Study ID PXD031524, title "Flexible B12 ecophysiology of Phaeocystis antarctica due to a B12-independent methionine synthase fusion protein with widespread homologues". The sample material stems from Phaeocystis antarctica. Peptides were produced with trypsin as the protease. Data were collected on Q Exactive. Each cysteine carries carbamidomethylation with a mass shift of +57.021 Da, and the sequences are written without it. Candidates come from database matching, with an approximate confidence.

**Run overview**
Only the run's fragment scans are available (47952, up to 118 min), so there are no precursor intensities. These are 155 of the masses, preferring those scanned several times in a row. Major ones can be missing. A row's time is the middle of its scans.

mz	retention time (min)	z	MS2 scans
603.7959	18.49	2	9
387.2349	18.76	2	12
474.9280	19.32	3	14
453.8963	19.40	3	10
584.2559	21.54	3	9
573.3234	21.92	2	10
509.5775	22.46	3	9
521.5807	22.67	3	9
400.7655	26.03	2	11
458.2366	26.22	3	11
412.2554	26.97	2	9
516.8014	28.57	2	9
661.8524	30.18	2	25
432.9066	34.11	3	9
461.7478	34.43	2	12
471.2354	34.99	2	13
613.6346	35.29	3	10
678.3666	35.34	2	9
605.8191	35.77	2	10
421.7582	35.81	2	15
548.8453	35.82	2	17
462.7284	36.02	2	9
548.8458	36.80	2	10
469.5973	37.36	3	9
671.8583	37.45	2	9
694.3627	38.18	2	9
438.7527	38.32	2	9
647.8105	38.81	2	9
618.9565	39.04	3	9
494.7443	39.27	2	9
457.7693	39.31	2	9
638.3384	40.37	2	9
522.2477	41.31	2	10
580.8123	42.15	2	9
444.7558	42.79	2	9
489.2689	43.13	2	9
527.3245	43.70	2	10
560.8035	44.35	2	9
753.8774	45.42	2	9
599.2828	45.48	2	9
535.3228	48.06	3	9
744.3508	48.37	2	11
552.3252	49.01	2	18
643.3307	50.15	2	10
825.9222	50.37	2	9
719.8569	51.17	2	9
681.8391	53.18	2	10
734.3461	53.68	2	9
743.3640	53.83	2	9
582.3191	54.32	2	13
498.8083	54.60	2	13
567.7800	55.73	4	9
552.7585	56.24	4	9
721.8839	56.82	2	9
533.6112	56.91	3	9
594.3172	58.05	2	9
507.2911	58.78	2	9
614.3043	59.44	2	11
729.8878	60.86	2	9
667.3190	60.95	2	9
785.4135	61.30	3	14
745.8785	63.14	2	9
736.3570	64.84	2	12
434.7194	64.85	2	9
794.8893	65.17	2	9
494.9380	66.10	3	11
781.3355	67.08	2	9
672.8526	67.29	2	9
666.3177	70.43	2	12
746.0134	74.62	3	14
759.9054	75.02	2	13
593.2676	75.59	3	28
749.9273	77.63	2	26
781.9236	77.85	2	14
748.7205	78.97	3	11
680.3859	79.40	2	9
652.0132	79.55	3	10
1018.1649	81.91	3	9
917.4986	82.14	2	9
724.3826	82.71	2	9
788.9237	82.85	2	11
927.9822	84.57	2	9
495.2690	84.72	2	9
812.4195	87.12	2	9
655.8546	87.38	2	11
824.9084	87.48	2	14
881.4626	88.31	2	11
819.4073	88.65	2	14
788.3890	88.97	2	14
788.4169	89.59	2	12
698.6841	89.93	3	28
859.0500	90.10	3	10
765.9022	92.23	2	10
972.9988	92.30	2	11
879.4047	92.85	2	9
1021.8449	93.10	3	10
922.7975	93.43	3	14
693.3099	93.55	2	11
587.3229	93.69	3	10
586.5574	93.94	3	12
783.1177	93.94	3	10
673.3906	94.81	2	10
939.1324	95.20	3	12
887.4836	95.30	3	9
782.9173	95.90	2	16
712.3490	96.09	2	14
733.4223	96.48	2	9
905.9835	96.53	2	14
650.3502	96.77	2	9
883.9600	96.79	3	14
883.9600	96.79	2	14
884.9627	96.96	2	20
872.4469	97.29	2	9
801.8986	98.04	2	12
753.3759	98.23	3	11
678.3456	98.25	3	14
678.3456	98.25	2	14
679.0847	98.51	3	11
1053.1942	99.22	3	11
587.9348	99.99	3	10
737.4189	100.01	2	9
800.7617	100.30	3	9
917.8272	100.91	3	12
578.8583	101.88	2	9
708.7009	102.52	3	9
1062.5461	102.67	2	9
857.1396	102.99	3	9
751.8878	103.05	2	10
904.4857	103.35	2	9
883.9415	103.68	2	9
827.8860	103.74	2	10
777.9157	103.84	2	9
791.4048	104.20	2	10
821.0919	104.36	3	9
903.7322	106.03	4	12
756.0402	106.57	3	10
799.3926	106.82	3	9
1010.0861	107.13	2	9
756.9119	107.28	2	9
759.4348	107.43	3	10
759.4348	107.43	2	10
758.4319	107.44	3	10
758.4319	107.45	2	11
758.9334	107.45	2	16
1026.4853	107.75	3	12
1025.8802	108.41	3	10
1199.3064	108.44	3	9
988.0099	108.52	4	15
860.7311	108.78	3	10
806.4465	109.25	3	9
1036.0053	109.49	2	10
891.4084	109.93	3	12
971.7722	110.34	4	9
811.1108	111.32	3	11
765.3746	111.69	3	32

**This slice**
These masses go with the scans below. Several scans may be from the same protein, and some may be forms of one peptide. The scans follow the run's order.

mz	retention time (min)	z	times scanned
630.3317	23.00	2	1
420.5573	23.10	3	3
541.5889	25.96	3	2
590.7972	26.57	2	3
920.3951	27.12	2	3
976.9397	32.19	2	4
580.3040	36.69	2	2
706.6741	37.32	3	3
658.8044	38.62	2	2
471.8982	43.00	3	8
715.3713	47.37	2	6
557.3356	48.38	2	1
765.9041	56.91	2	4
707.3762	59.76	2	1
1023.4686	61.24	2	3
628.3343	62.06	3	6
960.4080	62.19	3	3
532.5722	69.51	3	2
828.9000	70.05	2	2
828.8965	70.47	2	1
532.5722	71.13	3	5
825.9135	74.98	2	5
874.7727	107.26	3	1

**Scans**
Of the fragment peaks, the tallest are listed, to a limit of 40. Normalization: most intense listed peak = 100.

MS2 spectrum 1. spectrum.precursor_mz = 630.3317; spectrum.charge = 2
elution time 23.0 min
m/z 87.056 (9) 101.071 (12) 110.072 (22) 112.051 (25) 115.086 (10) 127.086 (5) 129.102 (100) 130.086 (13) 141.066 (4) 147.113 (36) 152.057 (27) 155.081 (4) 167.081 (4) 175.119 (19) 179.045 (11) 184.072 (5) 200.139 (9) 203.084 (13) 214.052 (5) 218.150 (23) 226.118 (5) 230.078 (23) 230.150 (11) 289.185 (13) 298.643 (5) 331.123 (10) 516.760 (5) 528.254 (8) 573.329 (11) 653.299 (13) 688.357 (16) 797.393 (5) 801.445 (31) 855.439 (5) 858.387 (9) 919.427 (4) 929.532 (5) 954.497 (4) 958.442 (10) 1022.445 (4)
ID: NDTKLDGNLAAK (prob. 99%)
Annotated peaks: y1 = 147.113, y2 = 218.150, y3 = 289.185, y6 = 573.329, y7 = 688.357, y8 = 801.445, y9 = 929.532, b2 = 230.078, b3 = 331.123, b8 = 858.387, y1-H2O = 129.102, y1-NH3 = 130.086, y2-H2O = 200.139, a1 = 87.056

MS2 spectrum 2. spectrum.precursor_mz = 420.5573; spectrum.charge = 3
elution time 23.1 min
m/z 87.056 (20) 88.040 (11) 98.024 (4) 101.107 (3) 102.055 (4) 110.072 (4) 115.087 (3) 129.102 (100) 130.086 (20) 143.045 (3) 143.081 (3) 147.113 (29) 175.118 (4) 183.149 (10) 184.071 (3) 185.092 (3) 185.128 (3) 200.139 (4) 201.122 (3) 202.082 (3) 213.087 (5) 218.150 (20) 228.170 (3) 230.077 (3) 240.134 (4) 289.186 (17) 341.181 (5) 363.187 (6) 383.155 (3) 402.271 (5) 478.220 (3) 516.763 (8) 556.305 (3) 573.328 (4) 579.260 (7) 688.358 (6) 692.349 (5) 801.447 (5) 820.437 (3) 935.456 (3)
The same neutral mass as scan 1, at another charge and at about the same time. Shared peaks include scan 1's b2, y1, y2, y3, y7 and y8.
ID: NDTKLDGNLAAK (prob. 99%)
Annotated peaks: y1 = 147.113, y2 = 218.150, y3 = 289.186, y4 = 402.271, y7 = 688.358, y8 = 801.447, b2 = 230.077, y1-H2O = 129.102, y1-NH3 = 130.086, y2-H2O = 200.139, y2-NH3 = 201.122, y6-NH3 = 556.305, a1 = 87.056, a2 = 202.082, immonium D = 88.040, immonium K = 101.107

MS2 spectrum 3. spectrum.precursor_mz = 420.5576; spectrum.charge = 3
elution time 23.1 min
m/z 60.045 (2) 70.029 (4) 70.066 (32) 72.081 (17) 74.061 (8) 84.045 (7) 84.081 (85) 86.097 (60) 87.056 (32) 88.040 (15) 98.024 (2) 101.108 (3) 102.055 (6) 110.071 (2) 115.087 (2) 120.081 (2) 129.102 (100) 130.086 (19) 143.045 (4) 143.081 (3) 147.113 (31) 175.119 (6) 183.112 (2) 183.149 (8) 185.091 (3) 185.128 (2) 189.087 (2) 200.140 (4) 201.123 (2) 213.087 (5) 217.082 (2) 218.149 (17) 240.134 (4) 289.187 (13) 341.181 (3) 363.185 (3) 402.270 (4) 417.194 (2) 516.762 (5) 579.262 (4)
Same precursor as scan 2 and at about the same time. The peaks in common include scan 2's y1, y2, y3 and y4.
ID: NDTKLDGNLAAK (prob. 90%)
Annotated peaks: y1 = 147.113, y1++ = 74.061, y2 = 218.149, y3 = 289.187, y4 = 402.270, y1-H2O = 129.102, y1-NH3 = 130.086, y2-H2O = 200.140, y2-NH3 = 201.123, a1 = 87.056, immonium K-NH3 = 84.081, immonium L/I = 86.097, immonium D = 88.040, immonium K = 101.108

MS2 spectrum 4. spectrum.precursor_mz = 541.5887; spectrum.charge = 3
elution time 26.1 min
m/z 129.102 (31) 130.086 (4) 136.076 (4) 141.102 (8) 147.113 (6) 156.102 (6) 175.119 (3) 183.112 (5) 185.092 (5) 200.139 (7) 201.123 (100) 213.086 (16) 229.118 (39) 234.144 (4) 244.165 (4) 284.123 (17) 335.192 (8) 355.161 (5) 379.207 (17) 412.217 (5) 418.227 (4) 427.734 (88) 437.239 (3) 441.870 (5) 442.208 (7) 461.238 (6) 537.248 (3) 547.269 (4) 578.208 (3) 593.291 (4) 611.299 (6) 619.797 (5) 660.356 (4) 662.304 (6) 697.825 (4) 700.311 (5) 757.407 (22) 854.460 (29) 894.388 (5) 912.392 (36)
ID: DIAPDAKPDYSDTSK (prob. 99%)
Annotated peaks: y1 = 147.113, y2 = 234.144, y3 = 335.192, y5 = 537.248, y6 = 700.311, y8 = 912.392, y12++ = 662.304, y12+++ = 441.870, y13++ = 697.825, b2 = 229.118, y1-H2O = 129.102, y1-NH3 = 130.086, y8-H2O = 894.388, a2 = 201.123, internal-PD-CO = 185.092, internal-AK = 200.139, internal-PD = 213.086, internal-APD = 284.123, internal-APDA = 355.161, internal-PDAK = 412.217, internal-PDYSD = 578.208, immonium Y = 136.076, y12+++ 13C = 442.208
Another precursor seems to contribute: VEPPIESSPK/2 at m/z 541.79, with y2 = 244.165, y4 = 418.227, y5 = 547.269, y6 = 660.356, y7 = 757.407, y8 = 854.460

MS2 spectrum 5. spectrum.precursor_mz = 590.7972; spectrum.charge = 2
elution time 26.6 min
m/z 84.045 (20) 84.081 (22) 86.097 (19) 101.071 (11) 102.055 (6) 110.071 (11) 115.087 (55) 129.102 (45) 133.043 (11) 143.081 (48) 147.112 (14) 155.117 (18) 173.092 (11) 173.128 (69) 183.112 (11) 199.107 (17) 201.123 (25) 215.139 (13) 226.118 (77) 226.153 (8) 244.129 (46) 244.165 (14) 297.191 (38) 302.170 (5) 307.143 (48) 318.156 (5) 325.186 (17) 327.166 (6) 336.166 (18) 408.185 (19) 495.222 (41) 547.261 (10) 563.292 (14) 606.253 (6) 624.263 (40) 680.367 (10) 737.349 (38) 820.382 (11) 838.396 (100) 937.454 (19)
ID: AATVTLESTCK (prob. 99%)
Annotated peaks: y1 = 147.112, y2 = 307.143, y4 = 495.222, y5 = 624.263, y6 = 737.349, y7 = 838.396, b2 = 143.081, b3 = 244.129, y1-H2O = 129.102, y5-H2O = 606.253, y7-H2O = 820.382, b3-H2O = 226.118, b4-H2O = 325.186, a2 = 115.087, internal-AT = 173.092, internal-TV-CO = 173.128, internal-TV-H2O = 183.112, internal-TV = 201.123, internal-TL = 215.139, internal-TVT = 302.170, immonium E-H2O = 84.045, immonium K-NH3 = 84.081, immonium L/I = 86.097, immonium E = 102.055, immonium C(cam) = 133.043

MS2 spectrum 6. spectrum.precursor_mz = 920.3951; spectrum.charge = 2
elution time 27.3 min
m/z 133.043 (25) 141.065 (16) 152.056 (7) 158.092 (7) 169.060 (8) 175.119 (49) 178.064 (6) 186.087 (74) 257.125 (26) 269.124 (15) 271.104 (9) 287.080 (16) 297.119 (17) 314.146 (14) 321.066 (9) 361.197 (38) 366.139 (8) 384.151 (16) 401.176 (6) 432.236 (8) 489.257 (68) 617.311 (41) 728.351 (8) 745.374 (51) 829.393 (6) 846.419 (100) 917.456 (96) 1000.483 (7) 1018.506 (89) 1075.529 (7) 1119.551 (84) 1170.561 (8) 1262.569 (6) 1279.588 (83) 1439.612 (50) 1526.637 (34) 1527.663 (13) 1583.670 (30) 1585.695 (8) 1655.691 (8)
ID: ANAGSCCTTATQQGAWR (prob. 99%)
Annotated peaks: y1 = 175.119, y2 = 361.197, y3 = 432.236, y4 = 489.257, y5 = 617.311, y6 = 745.374, y7 = 846.419, y8 = 917.456, y9 = 1018.506, y10 = 1119.551, y11 = 1279.588, y12 = 1439.612, y13 = 1526.637, y14 = 1583.670, b2 = 186.087, b3 = 257.125, b4 = 314.146, b5 = 401.176, y6-NH3 = 728.351, y7-NH3 = 829.393, y9-H2O = 1000.483, y11-NH3 = 1262.569, b2-NH3 = 169.060, b4-NH3 = 297.119, b5-NH3 = 384.151, a2 = 158.092, internal-CC = 321.066, immonium C(cam) = 133.043

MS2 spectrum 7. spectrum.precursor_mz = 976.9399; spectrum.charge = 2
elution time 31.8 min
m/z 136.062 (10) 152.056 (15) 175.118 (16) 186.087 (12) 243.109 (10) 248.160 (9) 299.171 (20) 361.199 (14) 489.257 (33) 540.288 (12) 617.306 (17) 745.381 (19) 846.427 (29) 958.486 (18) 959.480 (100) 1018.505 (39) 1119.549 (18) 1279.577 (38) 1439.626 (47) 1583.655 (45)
Against scan 6, the neutral mass is about 113.09 Da heavier. Shared peaks include that scan's y5, y6, y7, y9, y10, y11, y12 and y14. Shifted by that mass: scan 6's b2 to 299.171 (b3 here).
ID: LANAGSCCTTATQQGAWR (prob. 99%)
Annotated peaks: y1 = 175.118, y2 = 361.199, y4 = 489.257, y5 = 617.306, y6 = 745.381, y7 = 846.427, y9 = 1018.505, y10 = 1119.549, y11 = 1279.577, y12 = 1439.626, y14 = 1583.655, b3 = 299.171, internal-AN = 186.087, internal-NAG = 243.109

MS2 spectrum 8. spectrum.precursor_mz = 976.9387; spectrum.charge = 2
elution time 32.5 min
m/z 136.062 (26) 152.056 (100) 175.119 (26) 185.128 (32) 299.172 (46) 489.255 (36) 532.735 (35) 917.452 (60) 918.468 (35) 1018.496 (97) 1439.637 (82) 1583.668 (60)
The same precursor as scan 7. The peaks in common include that scan's b3, y1, y4, y9 and y14.
ID: LANAGSCCTTATQQGAWR (prob. 90%)
Annotated peaks: y1 = 175.119, y4 = 489.255, y8 = 917.452, y9 = 1018.496, y14 = 1583.668, b2 = 185.128, b3 = 299.172

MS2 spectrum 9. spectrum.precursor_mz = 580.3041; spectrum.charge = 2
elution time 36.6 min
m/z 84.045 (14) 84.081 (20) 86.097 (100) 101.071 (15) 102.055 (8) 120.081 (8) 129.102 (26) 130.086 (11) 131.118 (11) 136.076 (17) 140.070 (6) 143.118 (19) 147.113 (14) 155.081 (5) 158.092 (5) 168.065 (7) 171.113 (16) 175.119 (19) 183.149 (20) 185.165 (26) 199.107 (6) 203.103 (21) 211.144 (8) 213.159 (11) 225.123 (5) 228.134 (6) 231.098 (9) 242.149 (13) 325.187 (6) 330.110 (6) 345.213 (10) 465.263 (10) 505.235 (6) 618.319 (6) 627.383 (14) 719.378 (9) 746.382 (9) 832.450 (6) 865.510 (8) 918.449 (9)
ID: TEPLNLM(+15.99)PTK (prob. 99%)
Annotated peaks: y1 = 147.113, y3 = 345.213, y6 = 719.378, y7 = 832.450, y8++ = 465.263, b2 = 231.098, y1-H2O = 129.102, y1-NH3 = 130.086, y8-CH4SO = 865.510, a2 = 203.103, internal-PLN = 325.187, immonium E-H2O = 84.045, immonium K-NH3 = 84.081, immonium L/I = 86.097, immonium E = 102.055

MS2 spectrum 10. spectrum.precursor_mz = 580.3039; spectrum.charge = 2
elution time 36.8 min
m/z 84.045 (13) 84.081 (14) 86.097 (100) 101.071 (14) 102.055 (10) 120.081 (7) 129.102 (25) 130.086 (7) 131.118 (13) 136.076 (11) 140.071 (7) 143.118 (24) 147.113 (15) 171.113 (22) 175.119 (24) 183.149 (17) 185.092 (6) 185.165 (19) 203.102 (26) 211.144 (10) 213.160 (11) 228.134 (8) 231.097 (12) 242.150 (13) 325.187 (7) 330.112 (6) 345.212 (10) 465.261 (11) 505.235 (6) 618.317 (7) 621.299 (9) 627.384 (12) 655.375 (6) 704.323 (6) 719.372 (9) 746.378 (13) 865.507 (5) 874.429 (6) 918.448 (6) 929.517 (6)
The same precursor as scan 9 and at about the same time. Recurring here: scan 9's b2, y1, y3, y6 and y8++.
ID: TEPLNLM(+15.99)PTK (prob. 90%)
Annotated peaks: y1 = 147.113, y3 = 345.212, y6 = 719.372, y8 = 929.517, y8++ = 465.261, b2 = 231.097, y1-H2O = 129.102, y1-NH3 = 130.086, y6-CH4SO = 655.375, y8-CH4SO = 865.507, a2 = 203.102, internal-PLN = 325.187, immonium E-H2O = 84.045, immonium K-NH3 = 84.081, immonium L/I = 86.097, immonium E = 102.055

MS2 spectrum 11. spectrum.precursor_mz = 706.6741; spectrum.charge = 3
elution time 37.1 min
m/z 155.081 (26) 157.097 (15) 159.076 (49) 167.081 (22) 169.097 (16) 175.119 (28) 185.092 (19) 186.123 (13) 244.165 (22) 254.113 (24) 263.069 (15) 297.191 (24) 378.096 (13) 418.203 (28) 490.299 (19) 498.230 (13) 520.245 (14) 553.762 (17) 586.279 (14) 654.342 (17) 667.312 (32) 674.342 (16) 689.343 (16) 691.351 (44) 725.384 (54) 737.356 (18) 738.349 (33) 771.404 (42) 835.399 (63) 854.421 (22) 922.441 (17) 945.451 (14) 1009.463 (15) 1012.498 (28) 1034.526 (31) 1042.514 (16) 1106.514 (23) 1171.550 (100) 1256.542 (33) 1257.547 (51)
ID: SAEPAKVEEAPSSPAFEM(+15.99)PK (prob. 90%)
Annotated peaks: y2 = 244.165, y4 = 520.245, y5 = 667.312, y6 = 738.349, y7 = 835.399, y7++ = 418.203, y8 = 922.441, y9 = 1009.463, y10 = 1106.514, y10++ = 553.762, b2 = 159.076, b10 = 1012.498, y7-CH4SO = 771.404, y10-CH4SO = 1042.514, b10-NH3++ = 498.230, internal-PAK = 297.191, internal-PAKVEE = 654.342

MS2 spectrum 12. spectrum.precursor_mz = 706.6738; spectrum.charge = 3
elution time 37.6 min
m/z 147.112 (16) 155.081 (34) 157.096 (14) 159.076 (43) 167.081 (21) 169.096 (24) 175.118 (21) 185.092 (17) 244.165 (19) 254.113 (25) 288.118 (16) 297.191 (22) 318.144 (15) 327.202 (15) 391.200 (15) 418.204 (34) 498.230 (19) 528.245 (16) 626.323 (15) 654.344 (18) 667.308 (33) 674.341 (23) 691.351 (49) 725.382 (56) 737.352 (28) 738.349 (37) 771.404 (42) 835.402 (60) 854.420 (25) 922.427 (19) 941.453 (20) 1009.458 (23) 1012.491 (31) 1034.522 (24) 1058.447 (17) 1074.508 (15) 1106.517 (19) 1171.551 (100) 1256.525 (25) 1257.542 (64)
Same precursor as scan 11 and at about the same time. Shared peaks include that scan's y2, y5, y6, y7, y7++, y8, y9 and y10.
ID: SAEPAKVEEAPSSPAFEM(+15.99)PK (prob. 99%)
Annotated peaks: y1 = 147.112, y2 = 244.165, y3 = 391.200, y5 = 667.308, y6 = 738.349, y7 = 835.402, y7++ = 418.204, y8 = 922.427, y9 = 1009.458, y10 = 1106.517, b2 = 159.076, b3 = 288.118, b9 = 941.453, b10 = 1012.491, y3-CH4SO = 327.202, y7-CH4SO = 771.404, internal-PAK = 297.191, internal-PAKVEE = 654.344

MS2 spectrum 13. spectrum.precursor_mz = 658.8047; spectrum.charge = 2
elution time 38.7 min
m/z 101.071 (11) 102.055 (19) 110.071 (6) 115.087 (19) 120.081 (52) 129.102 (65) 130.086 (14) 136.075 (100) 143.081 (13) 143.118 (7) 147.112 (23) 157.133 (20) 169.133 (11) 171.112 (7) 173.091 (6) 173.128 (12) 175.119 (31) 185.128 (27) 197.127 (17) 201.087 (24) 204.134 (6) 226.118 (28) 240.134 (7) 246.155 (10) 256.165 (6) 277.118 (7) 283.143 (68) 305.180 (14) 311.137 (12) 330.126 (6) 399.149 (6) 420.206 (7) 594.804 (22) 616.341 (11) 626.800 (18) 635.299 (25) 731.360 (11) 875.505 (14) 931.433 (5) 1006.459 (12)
ID: YFEEISQDTGK (prob. 99%)
Annotated peaks: y1 = 147.112, y2 = 204.134, y3 = 305.180, y4 = 420.206, y6 = 635.299, y9 = 1006.459, b2 = 311.137, y1-H2O = 129.102, y1-NH3 = 130.086, y7-NH3 = 731.360, a2 = 283.143, internal-FE = 277.118, immonium Q = 101.071, immonium E = 102.055, immonium F = 120.081, immonium Y = 136.075

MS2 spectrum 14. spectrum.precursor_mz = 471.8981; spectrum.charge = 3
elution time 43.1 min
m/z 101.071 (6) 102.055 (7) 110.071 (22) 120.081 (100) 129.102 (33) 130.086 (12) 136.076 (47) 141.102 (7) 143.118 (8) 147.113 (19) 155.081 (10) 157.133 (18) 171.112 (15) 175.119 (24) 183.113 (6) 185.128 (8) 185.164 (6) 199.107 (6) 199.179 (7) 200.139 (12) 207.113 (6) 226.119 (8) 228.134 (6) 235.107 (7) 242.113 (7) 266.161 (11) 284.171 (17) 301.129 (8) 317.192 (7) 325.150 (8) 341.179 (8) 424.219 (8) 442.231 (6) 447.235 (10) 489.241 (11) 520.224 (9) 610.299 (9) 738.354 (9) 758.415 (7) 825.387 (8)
ID: TPGSVFSGAYYHK (prob. 99%)
Annotated peaks: y1 = 147.113, y2 = 284.171, y3 = 447.235, y4 = 610.299, y6 = 738.354, y7 = 825.387, b2 = 199.107, b5 = 442.231, y1-H2O = 129.102, y1-NH3 = 130.086, y2-H2O = 266.161, b4-H2O = 325.150, b5-H2O = 424.219, a2 = 171.112, a3 = 228.134, internal-PG = 155.081, internal-FS-CO = 207.113, internal-FS = 235.107, internal-PGS = 242.113, internal-YH = 301.129, internal-PGSV = 341.179, immonium H = 110.071, immonium F = 120.081, immonium Y = 136.076

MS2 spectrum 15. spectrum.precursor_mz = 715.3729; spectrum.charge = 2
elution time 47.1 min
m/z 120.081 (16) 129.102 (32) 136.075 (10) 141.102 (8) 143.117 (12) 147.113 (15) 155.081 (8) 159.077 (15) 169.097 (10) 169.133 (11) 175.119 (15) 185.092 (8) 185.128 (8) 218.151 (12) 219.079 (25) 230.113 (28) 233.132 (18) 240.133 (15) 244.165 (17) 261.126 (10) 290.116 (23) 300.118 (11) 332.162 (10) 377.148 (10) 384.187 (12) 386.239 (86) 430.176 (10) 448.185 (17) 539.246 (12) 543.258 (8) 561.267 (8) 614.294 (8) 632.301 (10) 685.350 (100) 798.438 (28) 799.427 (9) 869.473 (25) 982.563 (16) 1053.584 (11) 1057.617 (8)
ID: SAAM(+15.99)ALAIPSDPAAK (prob. 99%)
Annotated peaks: y1 = 147.113, y2 = 218.151, y4 = 386.239, y7 = 685.350, y8 = 798.438, y9 = 869.473, y10 = 982.563, y11 = 1053.584, b2 = 159.077, b3 = 230.113, b4 = 377.148, b5 = 448.185, b6 = 561.267, b7 = 632.301, y1-H2O = 129.102, b5-CH4SO = 384.187, b5-H2O = 430.176, b6-H2O = 543.258, b7-H2O = 614.294, internal-PA-CO = 141.102, internal-PA = 169.097, internal-PS = 185.092, internal-AL = 185.128, internal-AM(+15.99) = 219.079, internal-PAA = 240.133, internal-AAM(+15.99) = 290.116, internal-PSD = 300.118, internal-M(+15.99)AL = 332.162, internal-PSDPAA = 539.246

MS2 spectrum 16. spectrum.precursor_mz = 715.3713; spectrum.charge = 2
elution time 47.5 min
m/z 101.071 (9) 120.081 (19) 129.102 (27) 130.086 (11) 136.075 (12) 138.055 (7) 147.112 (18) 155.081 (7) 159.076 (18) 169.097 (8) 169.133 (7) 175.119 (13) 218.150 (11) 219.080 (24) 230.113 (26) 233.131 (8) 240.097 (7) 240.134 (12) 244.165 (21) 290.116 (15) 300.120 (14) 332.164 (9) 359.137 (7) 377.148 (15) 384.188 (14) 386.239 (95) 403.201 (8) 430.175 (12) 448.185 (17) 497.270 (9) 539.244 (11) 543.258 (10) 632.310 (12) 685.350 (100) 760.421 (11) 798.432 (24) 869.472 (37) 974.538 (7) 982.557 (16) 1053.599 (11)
The same precursor as scan 15 and at about the same time. Shared peaks include that scan's y1, y2, y4, y7, y8, y9, y10 and y11.
ID: SAAM(+15.99)ALAIPSDPAAK (prob. 99%)
Annotated peaks: y1 = 147.112, y2 = 218.150, y4 = 386.239, y7 = 685.350, y8 = 798.432, y9 = 869.472, y10 = 982.557, y11 = 1053.599, b2 = 159.076, b3 = 230.113, b4 = 377.148, b5 = 448.185, b7 = 632.310, y1-H2O = 129.102, y1-NH3 = 130.086, b4-H2O = 359.137, b5-CH4SO = 384.188, b5-H2O = 430.175, b6-CH4SO = 497.270, b6-H2O = 543.258, internal-PA = 169.097, internal-AM(+15.99) = 219.080, internal-PAA = 240.134, internal-AAM(+15.99) = 290.116, internal-PSD = 300.120, internal-M(+15.99)AL = 332.164, internal-AM(+15.99)AL = 403.201, internal-PSDPAA = 539.244

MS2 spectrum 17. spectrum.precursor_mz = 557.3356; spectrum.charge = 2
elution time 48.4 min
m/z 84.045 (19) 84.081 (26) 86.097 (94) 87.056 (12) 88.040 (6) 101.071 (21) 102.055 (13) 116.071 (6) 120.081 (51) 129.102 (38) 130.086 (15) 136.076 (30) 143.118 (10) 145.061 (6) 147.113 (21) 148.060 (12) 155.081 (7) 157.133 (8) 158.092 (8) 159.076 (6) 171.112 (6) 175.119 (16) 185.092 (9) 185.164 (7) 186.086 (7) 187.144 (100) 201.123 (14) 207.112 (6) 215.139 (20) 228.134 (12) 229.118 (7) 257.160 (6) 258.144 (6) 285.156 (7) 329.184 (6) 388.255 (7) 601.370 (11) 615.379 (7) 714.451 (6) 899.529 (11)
ID: TLNAVQVLQK (prob. 99%)
Annotated peaks: y1 = 147.113, y3 = 388.255, y5 = 615.379, y6 = 714.451, y8 = 899.529, b2 = 215.139, b3 = 329.184, y1-H2O = 129.102, y1-NH3 = 130.086, y2-H2O = 257.160, y2-NH3 = 258.144, a2 = 187.144, internal-AV-CO = 143.118, internal-NA-CO = 158.092, internal-AV = 171.112, internal-NA = 186.086, internal-LN = 228.134, internal-NAV = 285.156, immonium Q-NH3 = 84.045, immonium K-NH3 = 84.081, immonium L/I = 86.097, immonium N = 87.056, immonium Q = 101.071

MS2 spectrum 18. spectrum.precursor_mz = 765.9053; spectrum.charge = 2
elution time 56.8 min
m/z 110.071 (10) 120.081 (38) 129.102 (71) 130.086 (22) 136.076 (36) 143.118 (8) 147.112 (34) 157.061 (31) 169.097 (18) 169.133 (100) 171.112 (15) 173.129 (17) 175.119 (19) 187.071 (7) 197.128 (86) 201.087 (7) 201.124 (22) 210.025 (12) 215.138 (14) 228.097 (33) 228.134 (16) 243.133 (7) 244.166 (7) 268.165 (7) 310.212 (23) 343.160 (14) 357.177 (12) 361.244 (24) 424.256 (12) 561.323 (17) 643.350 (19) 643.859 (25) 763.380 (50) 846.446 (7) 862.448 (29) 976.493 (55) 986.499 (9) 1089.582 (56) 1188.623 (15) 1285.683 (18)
ID: SSAPVLNVSDAETLK (prob. 99%)
Annotated peaks: y1 = 147.112, y3 = 361.244, y5 = 561.323, y7 = 763.380, y8 = 862.448, y9 = 976.493, y10 = 1089.582, y12 = 1285.683, y12++ = 643.350, b4 = 343.160, y1-H2O = 129.102, y1-NH3 = 130.086, b2-H2O = 157.061, b3-H2O = 228.097, internal-APV = 268.165, internal-PVL = 310.212, internal-PVLN = 424.256

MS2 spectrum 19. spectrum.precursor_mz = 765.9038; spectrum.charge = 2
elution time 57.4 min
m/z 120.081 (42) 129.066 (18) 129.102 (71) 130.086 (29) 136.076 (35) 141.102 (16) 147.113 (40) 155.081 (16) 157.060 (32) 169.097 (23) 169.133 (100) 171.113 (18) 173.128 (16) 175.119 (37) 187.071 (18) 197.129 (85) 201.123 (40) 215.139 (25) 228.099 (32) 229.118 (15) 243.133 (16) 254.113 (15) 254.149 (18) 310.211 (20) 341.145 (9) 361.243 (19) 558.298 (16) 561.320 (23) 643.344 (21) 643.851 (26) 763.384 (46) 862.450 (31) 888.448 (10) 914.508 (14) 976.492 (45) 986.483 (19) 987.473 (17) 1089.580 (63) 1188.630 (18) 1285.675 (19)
The same precursor as scan 18. Shared peaks include scan 18's y3, y5, y7, y8, y9, y10, y12 and y12++.
ID: SSAPVLNVSDAETLK (prob. 99%)
Annotated peaks: y1 = 147.113, y3 = 361.243, y5 = 561.320, y7 = 763.384, y8 = 862.450, y9 = 976.492, y10 = 1089.580, y11 = 1188.630, y12 = 1285.675, y12++ = 643.344, y1-H2O = 129.102, y1-NH3 = 130.086, b2-H2O = 157.060, b3-H2O = 228.099, internal-PVL = 310.211, y12++ 13C = 643.851

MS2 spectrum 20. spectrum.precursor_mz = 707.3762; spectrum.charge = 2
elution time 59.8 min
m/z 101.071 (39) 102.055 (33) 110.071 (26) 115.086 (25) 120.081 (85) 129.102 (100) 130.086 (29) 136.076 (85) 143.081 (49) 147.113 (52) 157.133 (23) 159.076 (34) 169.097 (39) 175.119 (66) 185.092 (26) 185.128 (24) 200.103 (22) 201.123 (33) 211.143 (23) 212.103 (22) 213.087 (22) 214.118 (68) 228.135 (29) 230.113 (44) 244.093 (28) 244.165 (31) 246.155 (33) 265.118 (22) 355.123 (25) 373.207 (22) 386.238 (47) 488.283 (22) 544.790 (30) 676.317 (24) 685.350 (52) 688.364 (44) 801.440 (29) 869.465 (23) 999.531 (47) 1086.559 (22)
Compared with scan 16, this peptide measures about 15.99 Da lighter. Recurring here: that scan's b2, b3, y1, y4, y7 and y9.
ID: SAAMALAIPSDPAAK (prob. 90%)
Annotated peaks: y1 = 147.113, y4 = 386.238, y7 = 685.350, y9 = 869.465, b2 = 159.076, b3 = 230.113, y1-H2O = 129.102, y1-NH3 = 130.086, y2-NH3 = 201.123, b3-H2O = 212.103

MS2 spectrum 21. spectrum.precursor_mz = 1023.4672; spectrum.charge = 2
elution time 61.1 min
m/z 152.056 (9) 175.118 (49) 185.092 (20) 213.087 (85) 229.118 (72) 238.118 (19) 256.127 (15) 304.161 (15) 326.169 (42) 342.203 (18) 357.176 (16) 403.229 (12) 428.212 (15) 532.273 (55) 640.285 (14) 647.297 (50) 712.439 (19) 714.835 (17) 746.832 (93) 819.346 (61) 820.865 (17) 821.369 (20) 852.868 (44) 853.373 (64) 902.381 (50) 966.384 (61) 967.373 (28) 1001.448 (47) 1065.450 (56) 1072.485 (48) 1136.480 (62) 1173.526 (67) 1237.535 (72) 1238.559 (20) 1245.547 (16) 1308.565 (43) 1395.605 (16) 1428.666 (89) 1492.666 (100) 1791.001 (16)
ID: LDLPDPSATAVM(+15.99)GDDEVER (prob. 99%)
Annotated peaks: y1 = 175.118, y2 = 304.161, y3 = 403.229, y4 = 532.273, y5 = 647.297, y7 = 819.346, y8 = 966.384, y9 = 1065.450, y10 = 1136.480, y11 = 1237.535, y12 = 1308.565, y13 = 1395.605, y14 = 1492.666, y14++ = 746.832, y16++ = 852.868, b2 = 229.118, b3 = 342.203, y8-CH4SO = 902.381, y9-CH4SO = 1001.448, y10-CH4SO = 1072.485, y14-CH4SO = 1428.666, y14-CH4SO++ = 714.835, internal-PS = 185.092, internal-PD = 213.087, internal-PSA-H2O = 238.118, internal-PSA = 256.127, internal-DLP = 326.169, internal-PSAT = 357.176, internal-PSATA = 428.212, y16++ 13C = 853.373

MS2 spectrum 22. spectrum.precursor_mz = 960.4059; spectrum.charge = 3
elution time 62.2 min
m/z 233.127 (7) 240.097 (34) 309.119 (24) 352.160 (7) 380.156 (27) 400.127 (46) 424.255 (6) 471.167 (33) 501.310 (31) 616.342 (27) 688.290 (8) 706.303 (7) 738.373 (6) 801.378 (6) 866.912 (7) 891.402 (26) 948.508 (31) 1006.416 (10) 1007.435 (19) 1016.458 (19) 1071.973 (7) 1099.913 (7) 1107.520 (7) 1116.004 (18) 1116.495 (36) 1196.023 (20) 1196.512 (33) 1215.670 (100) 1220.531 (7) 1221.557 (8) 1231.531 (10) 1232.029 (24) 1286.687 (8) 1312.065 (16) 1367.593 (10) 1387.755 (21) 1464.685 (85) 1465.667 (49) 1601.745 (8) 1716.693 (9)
ID: EQCACAQSEVDHPFTIDCDDAAAIR (prob. 90%)
Annotated peaks: y5 = 501.310, y6 = 616.342, y8 = 891.402, y9 = 1006.416, y13 = 1464.685, y14 = 1601.745, y14++ = 801.378, y18++ = 1016.458, y20++ = 1116.004, y21++ = 1196.023, y22++ = 1231.531, y18-H2O++ = 1007.435, y19-NH3++ = 1071.973, b2-H2O = 240.097, b3-H2O = 400.127, b4-H2O = 471.167, internal-VDH = 352.160, y22++ 13C = 1232.029

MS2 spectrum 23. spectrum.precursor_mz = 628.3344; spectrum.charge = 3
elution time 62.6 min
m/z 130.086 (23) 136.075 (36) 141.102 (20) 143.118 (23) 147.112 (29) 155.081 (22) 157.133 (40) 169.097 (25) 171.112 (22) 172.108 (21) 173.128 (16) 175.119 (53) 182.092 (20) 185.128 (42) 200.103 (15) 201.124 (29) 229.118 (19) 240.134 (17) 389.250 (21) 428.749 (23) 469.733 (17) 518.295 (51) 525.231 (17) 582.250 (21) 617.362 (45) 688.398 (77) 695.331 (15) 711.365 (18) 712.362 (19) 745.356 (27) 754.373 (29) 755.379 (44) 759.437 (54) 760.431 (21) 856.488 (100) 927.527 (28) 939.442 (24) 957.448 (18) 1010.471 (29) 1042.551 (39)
ID: QALDDGLKDAPAAVETIR (prob. 99%)
Annotated peaks: y1 = 175.119, y3 = 389.250, y4 = 518.295, y5 = 617.362, y6 = 688.398, y7 = 759.437, y8 = 856.488, y8++ = 428.749, y9 = 927.527, y10 = 1042.551, b2 = 200.103, b2-H2O = 182.092, b5-H2O = 525.231, b6-H2O = 582.250, b7-H2O = 695.331, b9-NH3 = 939.442, b9-H2O++ = 469.733, b10-NH3 = 1010.471, a2 = 172.108, internal-AP-CO = 141.102, internal-GL-CO = 143.118, internal-AL-CO = 157.133, internal-AP = 169.097, internal-GL = 171.112, internal-AL = 185.128, internal-LD-CO = 201.124, internal-LD = 229.118, internal-APA = 240.134

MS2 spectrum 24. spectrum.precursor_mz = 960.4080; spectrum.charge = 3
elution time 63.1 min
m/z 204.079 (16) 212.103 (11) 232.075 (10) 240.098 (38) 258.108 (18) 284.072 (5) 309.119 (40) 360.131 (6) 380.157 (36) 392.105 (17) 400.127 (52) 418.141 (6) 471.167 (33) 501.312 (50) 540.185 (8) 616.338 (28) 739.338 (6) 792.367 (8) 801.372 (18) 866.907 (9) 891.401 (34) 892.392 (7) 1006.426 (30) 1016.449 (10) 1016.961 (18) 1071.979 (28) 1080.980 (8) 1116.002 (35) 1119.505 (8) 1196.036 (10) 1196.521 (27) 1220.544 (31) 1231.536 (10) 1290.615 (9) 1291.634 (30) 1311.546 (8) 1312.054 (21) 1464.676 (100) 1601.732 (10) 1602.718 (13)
Same precursor as scan 22. Recurring here: scan 22's y9, y13, y14, y14++, y18++, y20++, y21++ and y22++.
ID: EQCACAQSEVDHPFTIDCDDAAAIR (prob. 99%)
Annotated peaks: y5 = 501.312, y6 = 616.338, y8 = 891.401, y9 = 1006.426, y10 = 1119.505, y11 = 1220.544, y13 = 1464.676, y14 = 1601.732, y14++ = 801.372, y18++ = 1016.449, y20++ = 1116.002, y21++ = 1196.036, y22++ = 1231.536, y23++ = 1311.546, b2 = 258.108, b3 = 418.141, y14-H2O++ = 792.367, y19-NH3++ = 1071.979, b2-H2O = 240.098, b3-H2O = 400.127, b4-H2O = 471.167, internal-CA-CO = 204.079, internal-CA = 232.075, internal-QCA = 360.131, internal-CAC = 392.105, y23++ 13C = 1312.054

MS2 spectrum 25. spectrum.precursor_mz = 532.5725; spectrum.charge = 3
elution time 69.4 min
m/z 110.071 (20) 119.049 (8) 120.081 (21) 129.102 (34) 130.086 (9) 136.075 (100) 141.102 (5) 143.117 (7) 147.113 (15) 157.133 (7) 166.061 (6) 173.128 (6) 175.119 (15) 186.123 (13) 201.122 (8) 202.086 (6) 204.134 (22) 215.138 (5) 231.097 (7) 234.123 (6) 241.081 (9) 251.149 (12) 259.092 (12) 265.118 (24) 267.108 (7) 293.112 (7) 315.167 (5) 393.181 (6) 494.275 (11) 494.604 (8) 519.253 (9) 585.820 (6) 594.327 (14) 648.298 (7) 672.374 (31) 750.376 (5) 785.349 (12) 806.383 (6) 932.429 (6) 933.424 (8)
ID: YEEELFHEWEGK (prob. 99%)
Annotated peaks: y1 = 147.113, y2 = 204.134, y4 = 519.253, y5 = 648.298, y6 = 785.349, y6++ = 393.181, y7 = 932.429, b2 = 293.112, y1-H2O = 129.102, y1-NH3 = 130.086, y2-H2O = 186.123, y3-H2O = 315.167, a2 = 265.118, internal-EE-CO = 231.097, internal-EE-H2O = 241.081, internal-EE = 259.092, internal-HE = 267.108, immonium H = 110.071, immonium F = 120.081, immonium Y = 136.075

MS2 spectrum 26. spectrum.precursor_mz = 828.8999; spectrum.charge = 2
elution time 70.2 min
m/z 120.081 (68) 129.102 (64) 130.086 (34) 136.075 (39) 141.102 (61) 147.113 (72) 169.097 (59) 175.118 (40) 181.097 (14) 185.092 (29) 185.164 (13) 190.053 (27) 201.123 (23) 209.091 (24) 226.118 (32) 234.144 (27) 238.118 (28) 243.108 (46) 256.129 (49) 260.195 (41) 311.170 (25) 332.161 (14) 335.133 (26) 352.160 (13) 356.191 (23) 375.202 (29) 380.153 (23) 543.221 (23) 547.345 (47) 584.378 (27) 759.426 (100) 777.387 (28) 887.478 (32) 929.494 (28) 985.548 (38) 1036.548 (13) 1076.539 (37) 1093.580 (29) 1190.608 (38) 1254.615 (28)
ID: APSFGGFSM(+15.99)PDTSVLK (prob. 90%)
Annotated peaks: y1 = 147.113, y2 = 260.195, y5 = 547.345, y7 = 759.426, y12 = 1254.615, b2 = 169.097, b3 = 256.129, y1-H2O = 129.102, y1-NH3 = 130.086, y9-CH4SO = 929.494, y12-CH4SO = 1190.608, b3-H2O = 238.118, a2 = 141.102, internal-PS = 185.092, internal-PSF = 332.161, immonium F = 120.081

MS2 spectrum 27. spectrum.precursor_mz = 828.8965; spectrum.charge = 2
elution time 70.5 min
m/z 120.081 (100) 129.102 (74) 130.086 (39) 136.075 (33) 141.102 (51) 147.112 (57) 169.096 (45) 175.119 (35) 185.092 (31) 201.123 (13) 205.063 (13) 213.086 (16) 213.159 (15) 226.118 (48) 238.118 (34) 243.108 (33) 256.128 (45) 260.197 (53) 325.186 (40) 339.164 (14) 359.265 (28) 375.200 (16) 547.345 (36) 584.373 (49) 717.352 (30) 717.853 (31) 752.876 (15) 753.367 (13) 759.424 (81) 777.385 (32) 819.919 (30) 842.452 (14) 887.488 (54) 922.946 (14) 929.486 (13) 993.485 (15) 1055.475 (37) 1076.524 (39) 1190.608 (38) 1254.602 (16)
The same precursor as scan 26 and at about the same time. Shared peaks include scan 26's b2, b3, y1, y2, y5, y7 and y12.
ID: APSFGGFSM(+15.99)PDTSVLK (prob. 90%)
Annotated peaks: y1 = 147.112, y2 = 260.197, y3 = 359.265, y5 = 547.345, y7 = 759.424, y9 = 993.485, y12 = 1254.602, b2 = 169.096, b3 = 256.128, y1-H2O = 129.102, y1-NH3 = 130.086, y12-CH4SO = 1190.608, b3-H2O = 238.118, a2 = 141.102, internal-PS = 185.092, internal-PD = 213.086, internal-VL = 213.159, immonium F = 120.081

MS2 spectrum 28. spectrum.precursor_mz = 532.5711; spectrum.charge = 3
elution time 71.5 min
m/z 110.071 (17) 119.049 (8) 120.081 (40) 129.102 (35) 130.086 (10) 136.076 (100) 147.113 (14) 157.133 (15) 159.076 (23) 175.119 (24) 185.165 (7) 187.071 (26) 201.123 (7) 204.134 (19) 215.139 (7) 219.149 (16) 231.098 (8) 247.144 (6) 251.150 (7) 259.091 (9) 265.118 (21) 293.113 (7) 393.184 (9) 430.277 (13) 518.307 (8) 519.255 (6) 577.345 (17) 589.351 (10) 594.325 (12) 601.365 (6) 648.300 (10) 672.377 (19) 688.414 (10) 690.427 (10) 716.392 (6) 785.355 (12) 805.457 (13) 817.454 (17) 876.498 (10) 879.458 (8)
The same precursor as scan 25, but 2 min later. Shared peaks include that scan's b2, y1, y2, y4, y5, y6 and y6++.
ID: YEEELFHEWEGK (prob. 99%)
Annotated peaks: y1 = 147.113, y2 = 204.134, y4 = 519.255, y5 = 648.300, y6 = 785.355, y6++ = 393.184, b2 = 293.113, y1-H2O = 129.102, y1-NH3 = 130.086, a2 = 265.118, internal-EE-CO = 231.098, internal-EE = 259.091, immonium H = 110.071, immonium F = 120.081, immonium Y = 136.076
Another precursor seems to contribute: DAADLFGVVR/2 at m/z 531.78, with y1 = 175.119, b2 = 187.071, y4 = 430.277, y5 = 577.345, y6 = 690.427, y7 = 805.457

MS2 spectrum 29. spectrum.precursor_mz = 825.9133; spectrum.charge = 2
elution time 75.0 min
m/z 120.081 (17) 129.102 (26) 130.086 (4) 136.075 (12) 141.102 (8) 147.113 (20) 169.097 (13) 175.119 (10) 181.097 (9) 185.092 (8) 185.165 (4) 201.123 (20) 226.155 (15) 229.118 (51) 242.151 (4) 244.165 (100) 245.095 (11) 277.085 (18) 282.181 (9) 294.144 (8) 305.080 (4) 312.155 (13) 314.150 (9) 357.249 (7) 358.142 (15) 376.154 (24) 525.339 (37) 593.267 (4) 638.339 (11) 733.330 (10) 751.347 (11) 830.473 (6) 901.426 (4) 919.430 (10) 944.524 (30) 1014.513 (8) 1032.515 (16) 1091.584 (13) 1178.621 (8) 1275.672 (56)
ID: VEM(+15.99)PSFGGFSAPAIPK (prob. 99%)
Annotated peaks: y1 = 147.113, y2 = 244.165, y3 = 357.249, y5 = 525.339, y8 = 830.473, y10 = 944.524, y11 = 1091.584, y12 = 1178.621, y13 = 1275.672, y13++ = 638.339, b2 = 229.118, b3 = 376.154, y1-H2O = 129.102, y1-NH3 = 130.086, y2-H2O = 226.155, b3-CH4SO = 312.155, b3-H2O = 358.142, a2 = 201.123, internal-AP-CO = 141.102, internal-AP = 169.097, internal-PS = 185.092, internal-M(+15.99)P = 245.095, internal-EM(+15.99) = 277.085, internal-PAI = 282.181, internal-PSFGGF = 593.267, immonium F = 120.081

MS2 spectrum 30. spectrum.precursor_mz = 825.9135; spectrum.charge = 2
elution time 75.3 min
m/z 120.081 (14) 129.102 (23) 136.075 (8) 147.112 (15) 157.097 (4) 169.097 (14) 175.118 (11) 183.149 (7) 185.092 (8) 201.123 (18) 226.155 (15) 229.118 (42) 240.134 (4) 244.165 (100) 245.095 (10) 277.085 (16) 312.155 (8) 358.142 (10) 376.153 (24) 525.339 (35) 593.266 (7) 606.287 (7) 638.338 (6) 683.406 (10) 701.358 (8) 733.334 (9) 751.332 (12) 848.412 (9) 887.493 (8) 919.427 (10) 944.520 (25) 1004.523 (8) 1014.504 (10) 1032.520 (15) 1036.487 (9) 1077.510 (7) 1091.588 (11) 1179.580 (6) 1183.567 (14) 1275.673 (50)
Same precursor as scan 29 and at about the same time. Shared peaks include scan 29's b3, y1, y2, y5, y10, y11, y13 and y13++.
ID: VEM(+15.99)PSFGGFSAPAIPK (prob. 99%)
Annotated peaks: y1 = 147.112, y2 = 244.165, y5 = 525.339, y7 = 683.406, y9 = 887.493, y10 = 944.520, y11 = 1091.588, y13 = 1275.673, y13++ = 638.338, b2 = 229.118, b3 = 376.153, y1-H2O = 129.102, y2-H2O = 226.155, b3-CH4SO = 312.155, b3-H2O = 358.142, a2 = 201.123, internal-PS-CO = 157.097, internal-AP = 169.097, internal-PS = 185.092, internal-APA = 240.134, internal-M(+15.99)P = 245.095, internal-EM(+15.99) = 277.085, immonium F = 120.081

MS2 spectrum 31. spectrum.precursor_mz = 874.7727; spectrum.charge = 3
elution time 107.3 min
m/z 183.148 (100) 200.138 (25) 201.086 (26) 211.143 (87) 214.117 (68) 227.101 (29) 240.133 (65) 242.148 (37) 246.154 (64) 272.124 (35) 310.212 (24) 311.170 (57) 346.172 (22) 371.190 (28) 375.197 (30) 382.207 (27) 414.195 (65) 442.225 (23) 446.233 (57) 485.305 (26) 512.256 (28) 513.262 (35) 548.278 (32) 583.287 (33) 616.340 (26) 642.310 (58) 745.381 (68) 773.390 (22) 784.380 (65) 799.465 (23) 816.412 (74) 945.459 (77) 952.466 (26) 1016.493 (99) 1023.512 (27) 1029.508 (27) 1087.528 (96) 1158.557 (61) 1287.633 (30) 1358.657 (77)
ID: AAAAEVEAAPAAAAVAEAAAEAEAVAEAR (prob. 99%)
Annotated peaks: y2 = 246.154, y3 = 375.197, y4 = 446.233, y6 = 616.340, y7 = 745.381, y8 = 816.412, y9 = 945.459, y10 = 1016.493, y11 = 1087.528, y12 = 1158.557, y13 = 1287.633, y14 = 1358.657, b3 = 214.117, b5 = 414.195, b6 = 513.262, b7 = 642.310, b9 = 784.380, b11 = 952.466, b12 = 1023.512, internal-AE = 201.086, internal-AAP = 240.133, internal-AAV = 242.148, internal-AAE = 272.124, internal-AAPA = 311.170, internal-AAEV = 371.190, internal-PAAAA = 382.207

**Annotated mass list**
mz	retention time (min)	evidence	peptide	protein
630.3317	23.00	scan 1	NDTKLDGNLAAK	Mitochondrial outer membrane protein porin (A0A7S0HNL0)
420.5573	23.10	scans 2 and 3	NDTKLDGNLAAK	Mitochondrial outer membrane protein porin (A0A7S0HNL0)
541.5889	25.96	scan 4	DIAPDAKPDYSDTSK	Uncharacterized protein (A0A7S0EIL9)
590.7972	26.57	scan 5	AATVTLESTCK	Uncharacterized protein (A0A7S0EGA8)
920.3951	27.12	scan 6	ANAGSCCTTATQQGAWR	Uncharacterized protein (A0A7S0EGA8)
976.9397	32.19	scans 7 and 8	LANAGSCCTTATQQGAWR	Uncharacterized protein (A0A7S0EGA8)
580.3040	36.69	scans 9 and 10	TEPLNLM(+15.99)PTK	Uncharacterized protein (A0A7S0HQT4)
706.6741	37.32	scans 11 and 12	SAEPAKVEEAPSSPAFEM(+15.99)PK	Uncharacterized protein (A0A7S0EIL9)
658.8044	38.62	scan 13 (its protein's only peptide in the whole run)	YFEEISQDTGK	eRF1/Pelota-like N-terminal domain-containing protein (A0A7S0HLA8) (rests on one peptide)
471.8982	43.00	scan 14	TPGSVFSGAYYHK	Mitochondrial outer membrane protein porin (A0A7S0HNL0)
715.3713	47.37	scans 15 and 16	SAAM(+15.99)ALAIPSDPAAK	Uncharacterized protein (A0A7S0HQT4)
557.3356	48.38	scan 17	TLNAVQVLQK	a variant or close relative of Uncharacterized protein (A0A7S0EGA8)
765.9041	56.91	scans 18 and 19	SSAPVLNVSDAETLK	Uncharacterized protein (A0A7S0HQT4)
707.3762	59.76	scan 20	SAAMALAIPSDPAAK	Uncharacterized protein (A0A7S0HQT4)
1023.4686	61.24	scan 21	LDLPDPSATAVM(+15.99)GDDEVER	Uncharacterized protein (A0A7S0HQT4)
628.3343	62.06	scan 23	QALDDGLKDAPAAVETIR	Uncharacterized protein (A0A7S0HQT4)
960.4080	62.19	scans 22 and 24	EQCACAQSEVDHPFTIDCDDAAAIR	Uncharacterized protein (A0A7S0EGA8)
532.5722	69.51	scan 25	YEEELFHEWEGK	Uncharacterized protein (A0A7S0EGA8)
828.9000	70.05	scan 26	APSFGGFSM(+15.99)PDTSVLK	Uncharacterized protein (A0A7S0EIL9)
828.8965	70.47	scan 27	APSFGGFSM(+15.99)PDTSVLK	Uncharacterized protein (A0A7S0EIL9)
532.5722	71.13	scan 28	YEEELFHEWEGK	Uncharacterized protein (A0A7S0EGA8)
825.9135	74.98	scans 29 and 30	VEM(+15.99)PSFGGFSAPAIPK	Uncharacterized protein (A0A7S0EIL9)
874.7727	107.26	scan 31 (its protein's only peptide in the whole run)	AAAAEVEAAPAAAAVAEAAAEAEAVAEAR	Uncharacterized protein (A0A7S0EI70) (rests on one peptide)

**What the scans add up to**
- Scans 1, 2, 3 and 14: 2 peptides of Mitochondrial outer membrane protein porin (PANT1444_LOCUS14266, A0A7S0HNL0). These scans cover residues 68-79 and 208-220 of its 306 residues.
- Scans 4, 11, 12, 26, 27, 29 and 30: 4 peptides of Uncharacterized protein (PANT1444_LOCUS7913, A0A7S0EIL9). These scans cover residues 113-127, 230-249, 255-270 and 300-315 of its 585 residues.
- Scans 5, 6, 7, 8, 17, 22, 24, 25 and 28: 6 peptides of Uncharacterized protein (PANT1444_LOCUS8245, A0A7S0EGA8) or of its close relatives.
- Scans 9, 10, 15, 16, 18, 19, 20, 21 and 23: 5 peptides of Uncharacterized protein (PANT1444_LOCUS13363, A0A7S0HQT4). These scans cover residues 84-98, 267-295 and 314-346 of its 473 residues.